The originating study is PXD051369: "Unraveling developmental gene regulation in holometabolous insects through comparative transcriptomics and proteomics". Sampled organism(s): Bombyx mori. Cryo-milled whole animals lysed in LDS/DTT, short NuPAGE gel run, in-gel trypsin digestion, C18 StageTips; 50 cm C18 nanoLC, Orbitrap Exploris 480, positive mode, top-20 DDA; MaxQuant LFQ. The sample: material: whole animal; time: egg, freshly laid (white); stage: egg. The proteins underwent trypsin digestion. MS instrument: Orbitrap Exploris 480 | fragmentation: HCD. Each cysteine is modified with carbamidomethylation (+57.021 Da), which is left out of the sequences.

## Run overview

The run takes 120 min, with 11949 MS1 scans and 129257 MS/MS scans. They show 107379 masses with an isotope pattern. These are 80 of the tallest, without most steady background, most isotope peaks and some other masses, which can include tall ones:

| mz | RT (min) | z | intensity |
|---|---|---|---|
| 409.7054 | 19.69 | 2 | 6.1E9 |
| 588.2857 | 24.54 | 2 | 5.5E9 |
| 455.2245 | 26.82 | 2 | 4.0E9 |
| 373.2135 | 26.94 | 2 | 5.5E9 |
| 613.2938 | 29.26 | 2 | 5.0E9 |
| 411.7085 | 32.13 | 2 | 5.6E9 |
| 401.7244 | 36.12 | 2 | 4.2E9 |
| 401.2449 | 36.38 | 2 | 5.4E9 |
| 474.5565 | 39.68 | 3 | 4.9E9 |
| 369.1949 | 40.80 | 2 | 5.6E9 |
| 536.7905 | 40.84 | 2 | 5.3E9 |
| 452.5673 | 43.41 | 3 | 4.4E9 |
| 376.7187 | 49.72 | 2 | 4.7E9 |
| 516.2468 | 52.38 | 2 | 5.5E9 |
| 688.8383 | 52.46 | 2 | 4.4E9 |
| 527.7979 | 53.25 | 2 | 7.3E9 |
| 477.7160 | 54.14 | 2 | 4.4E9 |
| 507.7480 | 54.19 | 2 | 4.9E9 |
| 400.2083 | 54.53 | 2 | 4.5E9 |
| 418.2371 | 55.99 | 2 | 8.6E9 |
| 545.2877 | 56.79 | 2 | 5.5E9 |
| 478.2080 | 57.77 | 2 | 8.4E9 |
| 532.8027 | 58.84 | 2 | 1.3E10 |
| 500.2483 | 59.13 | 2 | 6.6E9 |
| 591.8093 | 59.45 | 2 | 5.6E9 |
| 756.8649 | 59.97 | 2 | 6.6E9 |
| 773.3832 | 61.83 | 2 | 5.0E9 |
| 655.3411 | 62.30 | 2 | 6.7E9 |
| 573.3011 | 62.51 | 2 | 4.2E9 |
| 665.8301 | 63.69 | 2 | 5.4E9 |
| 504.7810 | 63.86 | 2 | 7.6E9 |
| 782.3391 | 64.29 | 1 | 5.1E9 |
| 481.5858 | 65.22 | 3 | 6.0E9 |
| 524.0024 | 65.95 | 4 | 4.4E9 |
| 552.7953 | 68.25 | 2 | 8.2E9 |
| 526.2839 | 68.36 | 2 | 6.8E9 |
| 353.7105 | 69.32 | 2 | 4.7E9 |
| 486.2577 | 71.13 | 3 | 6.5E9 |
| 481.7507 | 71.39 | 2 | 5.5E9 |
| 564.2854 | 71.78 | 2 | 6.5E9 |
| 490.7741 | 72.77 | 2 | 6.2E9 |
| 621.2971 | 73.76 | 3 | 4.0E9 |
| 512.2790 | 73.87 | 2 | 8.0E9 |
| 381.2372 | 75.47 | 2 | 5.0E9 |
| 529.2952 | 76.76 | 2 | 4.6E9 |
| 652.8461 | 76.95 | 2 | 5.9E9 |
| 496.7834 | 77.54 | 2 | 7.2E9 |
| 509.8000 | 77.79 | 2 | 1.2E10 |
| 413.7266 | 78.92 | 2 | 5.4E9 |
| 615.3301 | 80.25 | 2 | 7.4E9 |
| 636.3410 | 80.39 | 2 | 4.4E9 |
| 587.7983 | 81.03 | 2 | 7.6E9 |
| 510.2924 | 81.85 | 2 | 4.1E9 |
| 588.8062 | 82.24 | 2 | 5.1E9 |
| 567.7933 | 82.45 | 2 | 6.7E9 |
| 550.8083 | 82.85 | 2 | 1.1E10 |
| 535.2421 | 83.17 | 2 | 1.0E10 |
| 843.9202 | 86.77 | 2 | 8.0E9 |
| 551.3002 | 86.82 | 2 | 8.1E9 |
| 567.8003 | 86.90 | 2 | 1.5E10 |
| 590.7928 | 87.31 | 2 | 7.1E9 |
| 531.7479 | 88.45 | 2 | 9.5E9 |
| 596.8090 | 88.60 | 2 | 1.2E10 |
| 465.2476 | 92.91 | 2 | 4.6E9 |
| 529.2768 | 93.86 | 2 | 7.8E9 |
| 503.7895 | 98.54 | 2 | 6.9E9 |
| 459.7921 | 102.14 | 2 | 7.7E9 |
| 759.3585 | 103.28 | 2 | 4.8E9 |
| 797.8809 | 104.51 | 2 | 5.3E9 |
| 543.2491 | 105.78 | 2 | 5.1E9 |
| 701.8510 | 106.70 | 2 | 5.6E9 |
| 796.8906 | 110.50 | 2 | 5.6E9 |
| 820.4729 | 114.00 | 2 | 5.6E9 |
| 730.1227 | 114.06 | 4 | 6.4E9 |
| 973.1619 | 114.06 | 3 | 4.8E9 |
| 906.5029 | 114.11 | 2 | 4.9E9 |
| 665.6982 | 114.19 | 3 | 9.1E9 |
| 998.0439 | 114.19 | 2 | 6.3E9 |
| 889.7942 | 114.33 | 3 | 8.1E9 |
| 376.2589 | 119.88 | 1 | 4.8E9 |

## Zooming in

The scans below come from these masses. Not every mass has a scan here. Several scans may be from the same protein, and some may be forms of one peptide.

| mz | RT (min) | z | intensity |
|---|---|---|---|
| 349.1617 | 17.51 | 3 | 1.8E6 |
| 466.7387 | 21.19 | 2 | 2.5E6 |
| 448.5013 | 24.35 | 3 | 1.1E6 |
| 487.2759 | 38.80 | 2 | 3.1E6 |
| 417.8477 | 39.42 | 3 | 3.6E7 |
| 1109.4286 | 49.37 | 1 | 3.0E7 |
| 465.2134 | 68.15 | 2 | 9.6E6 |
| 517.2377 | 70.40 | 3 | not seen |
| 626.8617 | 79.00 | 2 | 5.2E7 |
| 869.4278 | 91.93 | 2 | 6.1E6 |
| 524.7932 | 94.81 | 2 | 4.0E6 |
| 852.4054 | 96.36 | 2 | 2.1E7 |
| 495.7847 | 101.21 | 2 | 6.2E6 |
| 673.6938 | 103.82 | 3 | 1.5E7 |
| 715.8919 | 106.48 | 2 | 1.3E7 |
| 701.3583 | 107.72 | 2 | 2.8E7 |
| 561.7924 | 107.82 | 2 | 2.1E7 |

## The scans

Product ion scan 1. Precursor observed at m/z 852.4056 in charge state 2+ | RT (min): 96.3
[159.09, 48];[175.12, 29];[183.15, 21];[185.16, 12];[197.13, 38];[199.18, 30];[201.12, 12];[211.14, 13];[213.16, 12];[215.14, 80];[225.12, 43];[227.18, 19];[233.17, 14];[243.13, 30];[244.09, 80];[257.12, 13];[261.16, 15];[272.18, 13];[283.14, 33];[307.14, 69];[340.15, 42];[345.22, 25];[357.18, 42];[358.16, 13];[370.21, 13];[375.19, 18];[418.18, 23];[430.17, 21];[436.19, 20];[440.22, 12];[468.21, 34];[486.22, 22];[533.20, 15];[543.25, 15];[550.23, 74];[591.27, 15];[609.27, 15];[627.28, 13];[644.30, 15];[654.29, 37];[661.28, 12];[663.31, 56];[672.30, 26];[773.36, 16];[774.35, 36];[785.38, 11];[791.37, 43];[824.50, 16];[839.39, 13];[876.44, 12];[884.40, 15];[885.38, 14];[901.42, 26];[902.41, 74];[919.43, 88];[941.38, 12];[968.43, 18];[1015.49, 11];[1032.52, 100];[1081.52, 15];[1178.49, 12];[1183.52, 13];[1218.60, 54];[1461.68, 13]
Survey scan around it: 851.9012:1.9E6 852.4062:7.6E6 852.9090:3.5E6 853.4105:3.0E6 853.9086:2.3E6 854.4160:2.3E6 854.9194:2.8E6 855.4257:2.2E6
Sequence: ELDQWIQQLNECK
Estimated confidence: secure
Alternative assignments: none
Explained peaks: 159.09 (imm. W), 215.14 (a2), 225.12 (b2-H2O), 243.13 (b2), 244.09 (DQ internal), 257.12 (QQ internal), 307.14 (y2), 340.15 (b3-H2O), 357.18 (LDQ internal), 358.16 (b3), 370.21 (IQQ internal), 418.18 (y3-H2O), 430.17 (DQW internal), 436.19 (y3), 468.21 (b4-H2O), 486.22 (b4), 533.20 (y4-NH3), 543.25 (LDQW internal), 550.23 (y4), 644.30 (a5), 654.29 (b5-H2O), 663.31 (y5), 672.30 (b5), 773.36 (y6-H2O), 774.35 (y6-NH3), 785.38 (b6), 791.37 (y6), 901.42 (y7-H2O), 902.41 (y7-NH3), 919.43 (y7), 1015.49 (y8-NH3), 1032.52 (y8), 1218.60 (y9), 1461.68 (y11)

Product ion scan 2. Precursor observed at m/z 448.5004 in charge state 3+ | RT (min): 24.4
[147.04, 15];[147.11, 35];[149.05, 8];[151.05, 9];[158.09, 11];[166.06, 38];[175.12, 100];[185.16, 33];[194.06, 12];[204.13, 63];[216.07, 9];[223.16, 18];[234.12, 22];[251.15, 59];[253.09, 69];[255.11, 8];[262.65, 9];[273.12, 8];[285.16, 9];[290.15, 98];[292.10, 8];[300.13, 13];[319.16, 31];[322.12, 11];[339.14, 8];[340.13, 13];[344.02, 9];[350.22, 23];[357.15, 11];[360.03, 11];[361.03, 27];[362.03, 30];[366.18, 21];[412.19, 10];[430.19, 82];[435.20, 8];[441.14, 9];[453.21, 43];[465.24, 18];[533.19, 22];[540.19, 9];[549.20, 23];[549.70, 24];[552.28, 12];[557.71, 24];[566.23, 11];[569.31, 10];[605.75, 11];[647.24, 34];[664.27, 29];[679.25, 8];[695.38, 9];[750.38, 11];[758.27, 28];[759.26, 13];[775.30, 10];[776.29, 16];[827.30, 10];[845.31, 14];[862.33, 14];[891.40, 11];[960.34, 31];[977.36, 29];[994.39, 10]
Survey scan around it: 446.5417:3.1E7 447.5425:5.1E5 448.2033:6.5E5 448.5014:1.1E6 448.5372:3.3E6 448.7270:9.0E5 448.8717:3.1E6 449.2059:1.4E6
Sequence: no peptide assigned

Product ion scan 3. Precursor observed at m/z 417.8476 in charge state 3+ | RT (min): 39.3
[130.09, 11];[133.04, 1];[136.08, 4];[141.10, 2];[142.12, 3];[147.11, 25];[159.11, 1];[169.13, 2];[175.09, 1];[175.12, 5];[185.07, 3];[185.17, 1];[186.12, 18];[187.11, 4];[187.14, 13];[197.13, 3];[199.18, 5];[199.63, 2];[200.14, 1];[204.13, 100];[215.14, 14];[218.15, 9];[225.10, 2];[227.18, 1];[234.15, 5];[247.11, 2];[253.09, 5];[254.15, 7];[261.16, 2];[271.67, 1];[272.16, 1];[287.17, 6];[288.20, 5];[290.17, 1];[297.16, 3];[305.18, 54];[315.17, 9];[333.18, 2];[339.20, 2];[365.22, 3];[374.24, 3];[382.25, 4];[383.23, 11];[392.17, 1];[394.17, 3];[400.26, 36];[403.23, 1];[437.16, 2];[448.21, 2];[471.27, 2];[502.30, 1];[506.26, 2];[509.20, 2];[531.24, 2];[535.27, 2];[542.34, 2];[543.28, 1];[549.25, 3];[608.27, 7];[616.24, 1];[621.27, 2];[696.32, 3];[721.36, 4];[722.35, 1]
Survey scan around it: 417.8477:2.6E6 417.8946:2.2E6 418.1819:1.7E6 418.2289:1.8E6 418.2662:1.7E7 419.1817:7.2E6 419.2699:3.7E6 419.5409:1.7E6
Sequence: no confident match

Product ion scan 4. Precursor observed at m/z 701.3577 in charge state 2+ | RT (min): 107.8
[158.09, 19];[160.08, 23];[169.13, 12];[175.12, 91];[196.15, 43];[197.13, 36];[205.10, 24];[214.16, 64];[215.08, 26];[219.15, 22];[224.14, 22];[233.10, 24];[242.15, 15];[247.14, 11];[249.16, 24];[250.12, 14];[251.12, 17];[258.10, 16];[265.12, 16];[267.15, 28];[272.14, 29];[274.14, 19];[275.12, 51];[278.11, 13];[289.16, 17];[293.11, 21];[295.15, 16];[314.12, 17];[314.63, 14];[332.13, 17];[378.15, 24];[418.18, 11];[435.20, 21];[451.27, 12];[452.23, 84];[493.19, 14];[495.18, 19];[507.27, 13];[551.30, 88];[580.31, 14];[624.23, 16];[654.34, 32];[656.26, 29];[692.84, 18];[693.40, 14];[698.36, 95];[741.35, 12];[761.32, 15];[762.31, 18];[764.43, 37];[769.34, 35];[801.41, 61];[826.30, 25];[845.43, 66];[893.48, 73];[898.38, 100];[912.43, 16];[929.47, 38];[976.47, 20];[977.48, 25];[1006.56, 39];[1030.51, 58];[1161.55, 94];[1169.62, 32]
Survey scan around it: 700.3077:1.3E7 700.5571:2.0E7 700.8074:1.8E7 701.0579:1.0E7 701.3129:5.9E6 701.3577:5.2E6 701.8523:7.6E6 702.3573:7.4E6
Sequence: MTYIEAIEYLR
Estimated confidence: secure
Alternative assignments: none
Explained peaks: 158.09 (y1-NH3), 175.12 (y1), 205.10 (a2), 215.08 (b2-H2O), 233.10 (b2), 378.15 (b3-H2O), 451.27 (y3), 580.31 (y4), 692.84 (prec-NH3(2+)), 693.40 (y5), 764.43 (y6), 893.48 (y7), 1006.56 (y8), 1169.62 (y9)
Likely co-fragmented peptide: QIMTQFFNFAR (2+, m/z 701.85): 242.15 (b2), 507.27 (y4), 654.34 (y5), 801.41 (y6), 929.47 (y7), 1030.51 (y8), 1161.55 (y9)

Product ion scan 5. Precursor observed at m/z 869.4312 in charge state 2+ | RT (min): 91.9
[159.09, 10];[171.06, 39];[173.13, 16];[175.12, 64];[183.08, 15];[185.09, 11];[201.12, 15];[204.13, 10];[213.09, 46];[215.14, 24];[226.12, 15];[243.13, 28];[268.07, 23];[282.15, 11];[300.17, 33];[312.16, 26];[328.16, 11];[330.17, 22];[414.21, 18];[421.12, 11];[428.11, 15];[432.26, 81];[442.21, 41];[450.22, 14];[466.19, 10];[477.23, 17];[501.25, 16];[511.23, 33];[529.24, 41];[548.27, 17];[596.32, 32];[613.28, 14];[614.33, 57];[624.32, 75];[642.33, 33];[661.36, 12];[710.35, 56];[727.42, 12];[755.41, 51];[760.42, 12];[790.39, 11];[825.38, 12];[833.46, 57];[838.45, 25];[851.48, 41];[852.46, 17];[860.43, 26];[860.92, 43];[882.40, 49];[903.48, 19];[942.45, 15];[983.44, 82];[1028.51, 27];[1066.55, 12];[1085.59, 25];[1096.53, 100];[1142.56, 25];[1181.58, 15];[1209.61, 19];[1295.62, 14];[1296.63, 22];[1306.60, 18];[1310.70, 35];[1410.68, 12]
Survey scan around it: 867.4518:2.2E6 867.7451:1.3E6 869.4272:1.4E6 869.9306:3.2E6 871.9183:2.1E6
Sequence: PDVGNLSLSEIYTSDK
Estimated confidence: probable
Alternative assignments: none
Explained peaks: 185.09 (a2), 213.09 (b2), 312.16 (b3), 450.22 (y4), 466.19 (b5-NH3), 613.28 (y5), 860.43 (prec-H2O(2+)), 860.92 (prec-NH3(2+)), 942.45 (y8), 1142.56 (y10)

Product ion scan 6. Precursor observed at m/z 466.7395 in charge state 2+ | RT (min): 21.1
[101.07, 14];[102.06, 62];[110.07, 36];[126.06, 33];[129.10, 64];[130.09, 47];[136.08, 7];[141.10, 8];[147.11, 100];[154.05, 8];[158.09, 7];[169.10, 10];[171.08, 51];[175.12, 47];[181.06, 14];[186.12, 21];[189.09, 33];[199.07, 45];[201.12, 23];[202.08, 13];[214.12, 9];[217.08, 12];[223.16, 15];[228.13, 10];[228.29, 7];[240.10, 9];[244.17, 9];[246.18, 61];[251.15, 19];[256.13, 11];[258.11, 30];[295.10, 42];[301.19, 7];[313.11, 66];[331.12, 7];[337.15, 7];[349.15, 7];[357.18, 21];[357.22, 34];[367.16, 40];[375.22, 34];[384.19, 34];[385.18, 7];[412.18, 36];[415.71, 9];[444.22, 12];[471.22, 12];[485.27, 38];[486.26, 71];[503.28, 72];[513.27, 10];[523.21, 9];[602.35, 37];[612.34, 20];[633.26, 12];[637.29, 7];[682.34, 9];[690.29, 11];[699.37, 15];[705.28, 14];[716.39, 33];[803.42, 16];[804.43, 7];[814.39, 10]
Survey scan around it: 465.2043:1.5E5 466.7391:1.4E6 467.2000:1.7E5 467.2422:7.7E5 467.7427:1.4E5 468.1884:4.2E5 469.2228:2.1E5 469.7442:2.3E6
Sequence: ESNVQEVK
Estimated confidence: secure
Alternative assignments: none
Explained peaks: 101.07 (imm. Q), 102.06 (a1), 129.10 (y1-H2O), 130.09 (y1-NH3), 147.11 (y1), 186.12 (NV-CO internal), 189.09 (a2), 199.07 (b2-H2O), 202.08 (SN internal), 214.12 (NV internal), 217.08 (b2), 228.13 (VQ internal), 240.10 (QE-H2O internal), 246.18 (y2), 258.11 (QE internal), 313.11 (b3-H2O), 331.12 (b3), 357.18 (VQE internal), 375.22 (y3), 412.18 (b4-H2O), 471.22 (NVQE internal), 485.27 (y4-H2O), 486.26 (y4-NH3), 503.28 (y4), 602.35 (y5), 699.37 (y6-NH3), 716.39 (y6), 803.42 (y7)

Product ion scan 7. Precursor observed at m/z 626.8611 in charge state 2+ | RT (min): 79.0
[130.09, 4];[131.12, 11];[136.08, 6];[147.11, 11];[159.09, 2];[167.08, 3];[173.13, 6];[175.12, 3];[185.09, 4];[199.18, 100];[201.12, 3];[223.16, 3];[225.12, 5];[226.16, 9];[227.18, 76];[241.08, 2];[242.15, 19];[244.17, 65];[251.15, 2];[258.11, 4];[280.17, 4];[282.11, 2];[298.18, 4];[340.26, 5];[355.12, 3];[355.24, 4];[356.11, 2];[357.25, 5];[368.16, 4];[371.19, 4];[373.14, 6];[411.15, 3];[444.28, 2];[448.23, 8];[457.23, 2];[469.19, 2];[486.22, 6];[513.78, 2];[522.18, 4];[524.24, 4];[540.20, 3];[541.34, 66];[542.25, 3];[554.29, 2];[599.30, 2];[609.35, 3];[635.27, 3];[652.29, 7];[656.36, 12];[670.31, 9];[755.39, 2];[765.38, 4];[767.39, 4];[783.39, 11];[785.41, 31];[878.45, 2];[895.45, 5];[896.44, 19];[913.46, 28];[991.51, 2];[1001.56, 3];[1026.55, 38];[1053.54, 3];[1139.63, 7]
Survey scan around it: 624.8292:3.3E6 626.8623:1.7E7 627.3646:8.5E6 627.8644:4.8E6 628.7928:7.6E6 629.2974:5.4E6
Sequence: ILLQEDPSLPK
Estimated confidence: secure
Alternative assignments: none
Explained peaks: 130.09 (y1-NH3), 147.11 (y1), 167.08 (PS-H2O internal), 173.13 (SL-CO internal), 185.09 (PS internal), 199.18 (a2), 201.12 (SL internal), 226.16 (y2-H2O), 227.18 (b2), 242.15 (LQ internal), 244.17 (y2), 258.11 (QE internal), 280.17 (PSL-H2O internal), 298.18 (PSL internal), 340.26 (b3), 355.12 (QED-H2O internal), 355.24 (LLQ internal), 357.25 (y3), 371.19 (LQE internal), 373.14 (QED internal), 444.28 (y4), 448.23 (y8-H2O(2+)), 457.23 (y8(2+)), 486.22 (LQED internal), 513.78 (y9(2+)), 541.34 (y5), 656.36 (y6), 767.39 (y7-H2O), 785.41 (y7), 895.45 (y8-H2O), 896.44 (y8-NH3), 913.46 (y8), 1026.55 (y9), 1139.63 (y10)

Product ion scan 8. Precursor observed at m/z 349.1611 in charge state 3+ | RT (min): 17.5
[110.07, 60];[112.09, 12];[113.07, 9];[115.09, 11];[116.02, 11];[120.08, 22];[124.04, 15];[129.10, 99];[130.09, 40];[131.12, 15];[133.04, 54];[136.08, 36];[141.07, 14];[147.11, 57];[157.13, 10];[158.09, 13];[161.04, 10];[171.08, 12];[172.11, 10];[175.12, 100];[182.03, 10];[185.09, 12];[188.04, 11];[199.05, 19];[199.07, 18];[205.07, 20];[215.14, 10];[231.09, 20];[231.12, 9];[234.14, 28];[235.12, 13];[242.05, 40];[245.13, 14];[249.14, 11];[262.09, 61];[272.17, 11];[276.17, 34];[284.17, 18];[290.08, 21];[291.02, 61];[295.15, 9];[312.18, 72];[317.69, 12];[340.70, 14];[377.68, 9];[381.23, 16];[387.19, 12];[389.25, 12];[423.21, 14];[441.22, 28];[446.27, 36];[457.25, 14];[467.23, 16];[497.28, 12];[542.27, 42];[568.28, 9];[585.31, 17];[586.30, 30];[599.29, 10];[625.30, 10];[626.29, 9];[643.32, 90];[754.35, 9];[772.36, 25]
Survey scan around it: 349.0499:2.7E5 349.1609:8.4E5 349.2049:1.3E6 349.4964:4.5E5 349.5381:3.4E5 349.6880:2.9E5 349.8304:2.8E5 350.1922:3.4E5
Sequence: ICETTEHR
Estimated confidence: secure
Alternative assignments: none
Explained peaks: 110.07 (imm. H), 112.09 (imm. R-NH3), 133.04 (imm. C(cam)), 158.09 (y1-NH3), 175.12 (y1), 295.15 (y2-NH3), 312.18 (y2), 377.68 (y6-H2O(2+)), 423.21 (y3-H2O), 441.22 (y3), 542.27 (y4), 625.30 (y5-H2O), 626.29 (y5-NH3), 643.32 (y5), 754.35 (y6-H2O), 772.36 (y6)

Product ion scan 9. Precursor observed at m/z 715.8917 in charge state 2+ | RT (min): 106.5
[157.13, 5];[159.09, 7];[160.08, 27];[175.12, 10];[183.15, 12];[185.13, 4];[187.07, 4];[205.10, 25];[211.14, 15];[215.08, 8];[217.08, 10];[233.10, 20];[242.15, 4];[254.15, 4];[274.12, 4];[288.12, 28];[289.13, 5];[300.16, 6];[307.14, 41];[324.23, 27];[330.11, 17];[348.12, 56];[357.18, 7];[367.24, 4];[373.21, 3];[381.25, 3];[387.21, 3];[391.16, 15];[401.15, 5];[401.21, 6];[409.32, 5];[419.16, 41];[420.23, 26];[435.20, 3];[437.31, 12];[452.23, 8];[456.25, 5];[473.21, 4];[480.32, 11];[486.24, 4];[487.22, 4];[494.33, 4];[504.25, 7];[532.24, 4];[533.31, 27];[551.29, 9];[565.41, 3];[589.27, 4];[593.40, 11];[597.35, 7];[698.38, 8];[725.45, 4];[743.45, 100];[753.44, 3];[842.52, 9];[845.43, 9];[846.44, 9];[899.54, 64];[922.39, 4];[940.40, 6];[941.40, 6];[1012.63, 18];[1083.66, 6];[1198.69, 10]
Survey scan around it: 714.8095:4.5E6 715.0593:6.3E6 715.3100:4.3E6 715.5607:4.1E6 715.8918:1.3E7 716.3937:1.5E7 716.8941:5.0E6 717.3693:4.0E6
Sequence: MTDAIGVPILLCK
Estimated confidence: secure
Alternative assignments: none
Explained peaks: 157.13 (AI-CO internal), 183.15 (PI-CO internal), 185.13 (AI internal), 187.07 (DA internal), 205.10 (a2), 211.14 (PI internal), 215.08 (b2-H2O), 217.08 (TD internal), 233.10 (b2), 242.15 (AIG internal), 254.15 (GVP internal), 274.12 (LC internal), 288.12 (TDA internal), 300.16 (DAI internal), 307.14 (y2), 324.23 (PIL internal), 330.11 (b3-H2O), 348.12 (b3), 357.18 (DAIG internal), 367.24 (IGVP internal), 387.21 (LLC internal), 391.16 (a4), 401.15 (b4-H2O), 401.21 (TDAI internal), 419.16 (b4), 420.23 (y3), 437.31 (PILL internal), 504.25 (a5), 532.24 (b5), 533.31 (y4), 589.27 (b6), 597.35 (PILLC internal), 743.45 (y6), 842.52 (y7), 899.54 (y8), 1012.63 (y9), 1083.66 (y10), 1198.69 (y11)

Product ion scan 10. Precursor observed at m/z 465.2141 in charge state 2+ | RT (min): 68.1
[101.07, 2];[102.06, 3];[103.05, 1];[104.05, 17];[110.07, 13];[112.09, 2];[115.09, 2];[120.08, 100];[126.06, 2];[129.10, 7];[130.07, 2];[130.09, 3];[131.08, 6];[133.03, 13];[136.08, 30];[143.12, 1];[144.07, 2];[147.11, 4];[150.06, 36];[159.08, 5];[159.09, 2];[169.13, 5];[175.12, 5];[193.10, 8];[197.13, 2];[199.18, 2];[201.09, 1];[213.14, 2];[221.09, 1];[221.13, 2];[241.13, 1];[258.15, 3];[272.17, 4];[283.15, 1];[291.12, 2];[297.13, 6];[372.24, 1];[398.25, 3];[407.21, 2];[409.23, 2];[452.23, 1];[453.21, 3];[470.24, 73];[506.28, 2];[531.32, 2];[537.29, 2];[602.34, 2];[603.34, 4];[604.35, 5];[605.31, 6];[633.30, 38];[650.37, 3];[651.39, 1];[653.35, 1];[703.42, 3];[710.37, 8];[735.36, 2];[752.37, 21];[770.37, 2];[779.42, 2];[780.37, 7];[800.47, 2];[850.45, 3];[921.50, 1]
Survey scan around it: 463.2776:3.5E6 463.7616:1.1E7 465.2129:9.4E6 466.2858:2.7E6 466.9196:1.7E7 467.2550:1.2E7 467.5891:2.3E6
Sequence: RTPDYFM
Estimated confidence: probable
Alternative assignments: none
Explained peaks: 104.05 (imm. M), 112.09 (imm. R-NH3), 120.08 (imm. F), 136.08 (imm. Y), 150.06 (y1), 241.13 (b2-NH3), 258.15 (b2), 297.13 (y2), 452.23 (b4-H2O), 453.21 (b4-NH3), 470.24 (b4), 605.31 (a5), 633.30 (b5), 752.37 (a6), 780.37 (b6)
Likely co-fragmented peptide: SAILSAAELQHPR (3+, m/z 464.93): 159.08 (b2), 175.12 (y1), 272.17 (y2), 409.23 (y3), 537.29 (y4), 650.37 (y5), 779.42 (y6), 850.45 (y7)

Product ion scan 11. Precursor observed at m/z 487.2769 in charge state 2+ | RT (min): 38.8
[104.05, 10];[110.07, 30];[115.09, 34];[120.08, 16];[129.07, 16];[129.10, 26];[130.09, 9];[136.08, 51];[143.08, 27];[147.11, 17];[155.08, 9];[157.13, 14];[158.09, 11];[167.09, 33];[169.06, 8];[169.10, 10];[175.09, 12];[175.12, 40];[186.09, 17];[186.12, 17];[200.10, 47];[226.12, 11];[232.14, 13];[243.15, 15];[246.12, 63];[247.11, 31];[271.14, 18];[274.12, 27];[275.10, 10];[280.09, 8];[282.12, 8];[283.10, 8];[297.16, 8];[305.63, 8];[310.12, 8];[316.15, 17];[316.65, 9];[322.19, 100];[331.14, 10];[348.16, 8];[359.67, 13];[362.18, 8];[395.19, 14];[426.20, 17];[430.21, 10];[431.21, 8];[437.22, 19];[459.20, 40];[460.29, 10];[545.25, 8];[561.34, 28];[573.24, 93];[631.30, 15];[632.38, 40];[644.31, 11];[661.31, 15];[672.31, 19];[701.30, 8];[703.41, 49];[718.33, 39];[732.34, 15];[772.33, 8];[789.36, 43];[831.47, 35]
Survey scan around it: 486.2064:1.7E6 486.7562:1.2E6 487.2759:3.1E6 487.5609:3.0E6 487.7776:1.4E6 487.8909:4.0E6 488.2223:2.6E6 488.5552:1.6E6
Sequence: AAGAAATLTAR
Estimated confidence: secure
Alternative assignments: none
Explained peaks: 115.09 (a2), 143.08 (b2), 158.09 (y1-NH3), 175.12 (y1), 200.10 (b3), 243.15 (a4), 271.14 (b4), 460.29 (y4), 561.34 (y5), 632.38 (y6), 703.41 (y7), 831.47 (y9)

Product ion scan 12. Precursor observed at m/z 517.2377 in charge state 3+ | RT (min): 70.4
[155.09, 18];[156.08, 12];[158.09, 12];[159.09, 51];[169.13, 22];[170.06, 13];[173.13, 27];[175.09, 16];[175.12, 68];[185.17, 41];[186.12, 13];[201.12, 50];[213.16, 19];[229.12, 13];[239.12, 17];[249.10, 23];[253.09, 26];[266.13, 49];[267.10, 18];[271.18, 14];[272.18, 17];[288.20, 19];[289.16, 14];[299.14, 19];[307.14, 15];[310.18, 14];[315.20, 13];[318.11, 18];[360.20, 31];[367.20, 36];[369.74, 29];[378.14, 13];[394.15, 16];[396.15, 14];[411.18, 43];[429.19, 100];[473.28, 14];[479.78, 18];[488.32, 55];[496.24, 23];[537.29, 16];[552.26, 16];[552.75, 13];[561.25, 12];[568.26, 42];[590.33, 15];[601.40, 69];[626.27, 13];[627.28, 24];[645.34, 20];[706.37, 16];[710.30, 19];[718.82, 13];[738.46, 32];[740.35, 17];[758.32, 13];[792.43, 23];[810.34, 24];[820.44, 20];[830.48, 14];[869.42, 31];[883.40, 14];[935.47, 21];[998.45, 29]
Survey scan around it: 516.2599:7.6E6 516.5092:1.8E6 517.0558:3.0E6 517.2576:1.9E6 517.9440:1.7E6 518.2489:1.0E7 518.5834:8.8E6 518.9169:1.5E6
Sequence: IWDHEELMEGYK
Estimated confidence: secure
Alternative assignments: none
Explained peaks: 159.09 (imm. W), 272.18 (a2), 310.18 (y2), 318.11 (MEG internal), 367.20 (y3), 396.15 (HEE internal), 496.24 (y4), 552.26 (b4), 568.26 (y9(2+)), 627.28 (y5), 710.30 (y11-NH3(2+)), 718.82 (y11(2+)), 740.35 (y6), 810.34 (b6), 869.42 (y7), 998.45 (y8)
Likely co-fragmented peptide: HQYPVEEHTVATDDGYHLTVLR (5+, m/z 516.86): 175.12 (y1), 266.13 (b2), 288.20 (y2), 429.19 (b3), 488.32 (y4), 601.40 (y5), 738.46 (y6), 883.40 (b7)

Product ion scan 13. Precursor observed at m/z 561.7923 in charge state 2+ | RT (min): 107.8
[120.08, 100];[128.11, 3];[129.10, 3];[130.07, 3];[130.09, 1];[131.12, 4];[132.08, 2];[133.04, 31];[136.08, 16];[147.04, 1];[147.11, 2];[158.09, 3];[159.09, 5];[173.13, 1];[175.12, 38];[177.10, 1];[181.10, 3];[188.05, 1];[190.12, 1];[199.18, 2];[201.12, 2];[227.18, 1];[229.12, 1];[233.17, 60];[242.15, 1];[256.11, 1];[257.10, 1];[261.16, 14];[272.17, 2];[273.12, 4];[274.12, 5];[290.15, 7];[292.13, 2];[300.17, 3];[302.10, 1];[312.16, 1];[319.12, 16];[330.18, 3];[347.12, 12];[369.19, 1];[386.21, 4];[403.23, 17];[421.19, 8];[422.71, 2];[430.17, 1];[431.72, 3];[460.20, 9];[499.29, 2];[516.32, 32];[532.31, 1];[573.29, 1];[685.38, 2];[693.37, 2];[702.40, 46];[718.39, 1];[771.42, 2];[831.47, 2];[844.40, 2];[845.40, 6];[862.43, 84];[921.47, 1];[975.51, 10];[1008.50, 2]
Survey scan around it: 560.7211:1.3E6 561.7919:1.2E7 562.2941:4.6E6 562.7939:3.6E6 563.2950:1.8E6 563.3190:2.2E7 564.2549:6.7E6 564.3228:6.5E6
Sequence: FLCWLLDR
Estimated confidence: secure
Alternative assignments: none
Explained peaks: 120.08 (imm. F), 133.04 (imm. C(cam)), 158.09 (y1-NH3), 159.09 (imm. W), 175.12 (y1), 199.18 (LL-CO internal), 201.12 (LD-CO internal), 227.18 (LL internal), 229.12 (LD internal), 233.17 (a2), 261.16 (b2), 272.17 (WL-CO internal), 273.12 (y2-NH3), 274.12 (LC internal), 290.15 (y2), 300.17 (WL internal), 319.12 (CW-CO internal), 347.12 (CW internal), 386.21 (y3-NH3), 403.23 (y3), 421.19 (b3), 422.71 (y6-H2O(2+)), 431.72 (y6(2+)), 460.20 (LCW internal), 499.29 (y4-NH3), 516.32 (y4), 573.29 (LCWL internal), 685.38 (y5-NH3), 702.40 (y5), 845.40 (y6-NH3), 862.43 (y6), 975.51 (y7)

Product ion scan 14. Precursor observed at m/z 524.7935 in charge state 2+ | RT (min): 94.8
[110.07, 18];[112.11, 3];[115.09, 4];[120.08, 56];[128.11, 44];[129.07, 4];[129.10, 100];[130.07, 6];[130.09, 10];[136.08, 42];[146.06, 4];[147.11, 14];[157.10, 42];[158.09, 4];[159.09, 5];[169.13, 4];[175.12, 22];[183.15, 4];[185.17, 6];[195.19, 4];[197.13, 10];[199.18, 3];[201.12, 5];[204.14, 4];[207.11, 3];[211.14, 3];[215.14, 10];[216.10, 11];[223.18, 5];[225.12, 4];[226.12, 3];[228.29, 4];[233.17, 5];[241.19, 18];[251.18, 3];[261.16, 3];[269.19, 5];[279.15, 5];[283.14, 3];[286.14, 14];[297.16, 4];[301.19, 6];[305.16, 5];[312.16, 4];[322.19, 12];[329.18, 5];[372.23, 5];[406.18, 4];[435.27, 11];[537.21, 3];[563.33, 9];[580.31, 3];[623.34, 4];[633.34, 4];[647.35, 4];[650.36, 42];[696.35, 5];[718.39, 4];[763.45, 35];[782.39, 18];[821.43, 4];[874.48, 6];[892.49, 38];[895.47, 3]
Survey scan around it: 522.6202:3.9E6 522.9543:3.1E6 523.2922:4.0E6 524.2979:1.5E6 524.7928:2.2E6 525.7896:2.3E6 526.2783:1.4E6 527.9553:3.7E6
Sequence: GVELSQLFR
Estimated confidence: secure
Alternative assignments: none
Explained peaks: 120.08 (imm. F), 129.10 (a2), 157.10 (b2), 158.09 (y1-NH3), 175.12 (y1), 201.12 (LS internal), 216.10 (SQ internal), 233.17 (LF-CO internal), 261.16 (LF internal), 286.14 (b3), 305.16 (y2-NH3), 322.19 (y2), 329.18 (LSQ internal), 435.27 (y3), 563.33 (y4), 633.34 (y5-NH3), 650.36 (y5), 763.45 (y6), 892.49 (y7)

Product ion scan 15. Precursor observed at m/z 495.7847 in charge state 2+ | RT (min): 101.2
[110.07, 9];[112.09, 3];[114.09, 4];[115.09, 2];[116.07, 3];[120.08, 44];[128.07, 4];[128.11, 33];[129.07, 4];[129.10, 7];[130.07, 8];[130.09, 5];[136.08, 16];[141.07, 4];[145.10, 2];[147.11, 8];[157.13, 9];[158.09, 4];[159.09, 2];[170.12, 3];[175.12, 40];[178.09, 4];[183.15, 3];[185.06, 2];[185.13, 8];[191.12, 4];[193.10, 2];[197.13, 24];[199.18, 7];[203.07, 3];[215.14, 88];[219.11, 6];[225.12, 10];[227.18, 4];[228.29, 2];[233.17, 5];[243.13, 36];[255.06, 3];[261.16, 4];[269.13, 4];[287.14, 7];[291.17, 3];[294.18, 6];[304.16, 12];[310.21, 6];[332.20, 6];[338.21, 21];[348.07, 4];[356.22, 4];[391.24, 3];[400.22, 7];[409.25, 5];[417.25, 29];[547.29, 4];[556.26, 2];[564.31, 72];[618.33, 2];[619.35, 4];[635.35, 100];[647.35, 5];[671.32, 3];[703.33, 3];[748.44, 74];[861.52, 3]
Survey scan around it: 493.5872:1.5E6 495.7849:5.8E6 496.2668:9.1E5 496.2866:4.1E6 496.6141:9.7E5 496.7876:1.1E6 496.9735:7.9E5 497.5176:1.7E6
Sequence: ELLAFLER
Estimated confidence: secure
Alternative assignments: none
Explained peaks: 112.09 (imm. R-NH3), 120.08 (imm. F), 157.13 (LA-CO internal), 158.09 (y1-NH3), 175.12 (y1), 185.13 (LA internal), 191.12 (AF-CO internal), 199.18 (LL-CO internal), 215.14 (a2), 219.11 (AF internal), 225.12 (b2-H2O), 227.18 (LL internal), 233.17 (FL-CO internal), 243.13 (b2), 261.16 (FL internal), 287.14 (y2-NH3), 304.16 (y2), 332.20 (LAF internal), 338.21 (b3-H2O), 356.22 (b3), 400.22 (y3-NH3), 417.25 (y3), 547.29 (y4-NH3), 564.31 (y4), 618.33 (y5-NH3), 635.35 (y5), 748.44 (y6), 861.52 (y7)

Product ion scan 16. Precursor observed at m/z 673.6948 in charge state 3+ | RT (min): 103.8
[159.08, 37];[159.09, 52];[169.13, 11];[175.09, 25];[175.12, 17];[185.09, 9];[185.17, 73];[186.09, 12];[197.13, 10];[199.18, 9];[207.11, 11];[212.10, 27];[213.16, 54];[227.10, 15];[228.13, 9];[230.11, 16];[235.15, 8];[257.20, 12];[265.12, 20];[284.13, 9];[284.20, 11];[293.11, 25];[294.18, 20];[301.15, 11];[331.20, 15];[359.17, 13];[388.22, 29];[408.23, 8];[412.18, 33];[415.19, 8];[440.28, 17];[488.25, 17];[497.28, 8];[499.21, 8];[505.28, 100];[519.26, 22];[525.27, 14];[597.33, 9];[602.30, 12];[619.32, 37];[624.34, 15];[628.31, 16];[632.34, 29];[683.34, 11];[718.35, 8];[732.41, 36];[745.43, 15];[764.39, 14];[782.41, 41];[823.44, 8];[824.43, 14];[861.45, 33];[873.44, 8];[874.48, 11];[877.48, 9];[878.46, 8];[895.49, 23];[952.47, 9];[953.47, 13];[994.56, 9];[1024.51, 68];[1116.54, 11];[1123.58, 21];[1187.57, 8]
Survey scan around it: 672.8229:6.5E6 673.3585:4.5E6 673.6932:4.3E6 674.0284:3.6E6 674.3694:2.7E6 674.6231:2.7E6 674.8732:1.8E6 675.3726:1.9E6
Sequence: VLASPEGQLVYELNPNFK as its M+1 isotope
Estimated confidence: secure
Alternative assignments: none
Explained peaks: 159.08 (AS internal), 185.09 (SP internal), 185.17 (a2), 186.09 (GQ internal), 212.10 (NP internal), 213.16 (b2), 227.10 (PE internal), 228.13 (LN internal), 265.12 (YE-CO internal), 284.13 (PEG internal), 284.20 (b3), 293.11 (YE internal), 294.18 (y2), 359.17 (PNF internal), 408.23 (y3), 412.18 (PEGQ internal), 488.25 (y4-NH3), 505.28 (y4), 525.27 (PEGQL internal), 597.33 (b6), 602.30 (y5-NH3), 619.32 (y5), 624.34 (PEGQLV internal), 732.41 (y6), 764.39 (b8-H2O), 782.41 (b8), 824.43 (y14(2+)), 861.45 (y7), 877.48 (b9-H2O), 878.46 (b9-NH3), 895.49 (b9), 994.56 (b10), 1024.51 (y8), 1123.58 (y9)

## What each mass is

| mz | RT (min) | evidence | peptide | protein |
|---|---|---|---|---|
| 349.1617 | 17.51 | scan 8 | ICETTEHR | Asparagine--tRNA ligase, cytoplasmic (A0A8R2AHG8) |
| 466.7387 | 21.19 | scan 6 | ESNVQEVK | Serine/threonine-protein phosphatase (A0A8R2AMW9) |
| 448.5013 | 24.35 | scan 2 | no label | - |
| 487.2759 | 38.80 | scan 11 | AAGAAATLTAR | AP-1 complex subunit gamma (A0A8R2R069) |
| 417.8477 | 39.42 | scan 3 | no label | - |
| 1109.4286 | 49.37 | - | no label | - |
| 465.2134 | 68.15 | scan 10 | RTPDYFM | Serine/threonine-protein phosphatase (A0A8R2AMW9) |
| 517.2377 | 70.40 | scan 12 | IWDHEELMEGYK | Asparagine--tRNA ligase, cytoplasmic (A0A8R2AHG8) |
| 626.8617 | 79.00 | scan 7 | ILLQEDPSLPK | Asparagine--tRNA ligase, cytoplasmic (A0A8R2AHG8) |
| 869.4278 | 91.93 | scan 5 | PDVGNLSLSEIYTSDK | Asparagine--tRNA ligase, cytoplasmic (A0A8R2AHG8) |
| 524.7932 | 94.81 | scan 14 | GVELSQLFR | AP-1 complex subunit gamma (A0A8R2R069) |
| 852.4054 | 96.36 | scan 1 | ELDQWIQQLNECK | Serine/threonine-protein phosphatase (A0A8R2AMW9) |
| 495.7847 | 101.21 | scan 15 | ELLAFLER | AP-1 complex subunit gamma (A0A8R2R069) |
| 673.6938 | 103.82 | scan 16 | VLASPEGQLVYELNPNFK as its M+1 isotope | Asparagine--tRNA ligase, cytoplasmic (A0A8R2AHG8) |
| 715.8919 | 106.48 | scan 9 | MTDAIGVPILLCK | Asparagine--tRNA ligase, cytoplasmic (A0A8R2AHG8) |
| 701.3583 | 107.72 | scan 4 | MTYIEAIEYLR | Asparagine--tRNA ligase, cytoplasmic (A0A8R2AHG8) |
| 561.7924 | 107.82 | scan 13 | FLCWLLDR | Asparagine--tRNA ligase, cytoplasmic (A0A8R2AHG8) |

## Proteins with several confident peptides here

- Scans 1, 6 and 10: 3 peptides of Serine/threonine-protein phosphatase (101737820, A0A8R2AMW9). These scans cover residues 9-21, 42-49 and 303-309 of its 309 residues.
- Scans 4, 5, 7, 8, 9, 12, 13 and 16: 8 peptides of Asparagine--tRNA ligase, cytoplasmic (A0A8R2AHG8). These scans cover residues 2-17, 107-117, 123-130, 371-388, 397-407, 433-445, 485-496 and 529-536 of its 554 residues.
- Scans 11, 14 and 15: 3 peptides of AP-1 complex subunit gamma (A0A8R2R069). These scans cover residues 432-439, 629-637 and 802-812 of its 895 residues.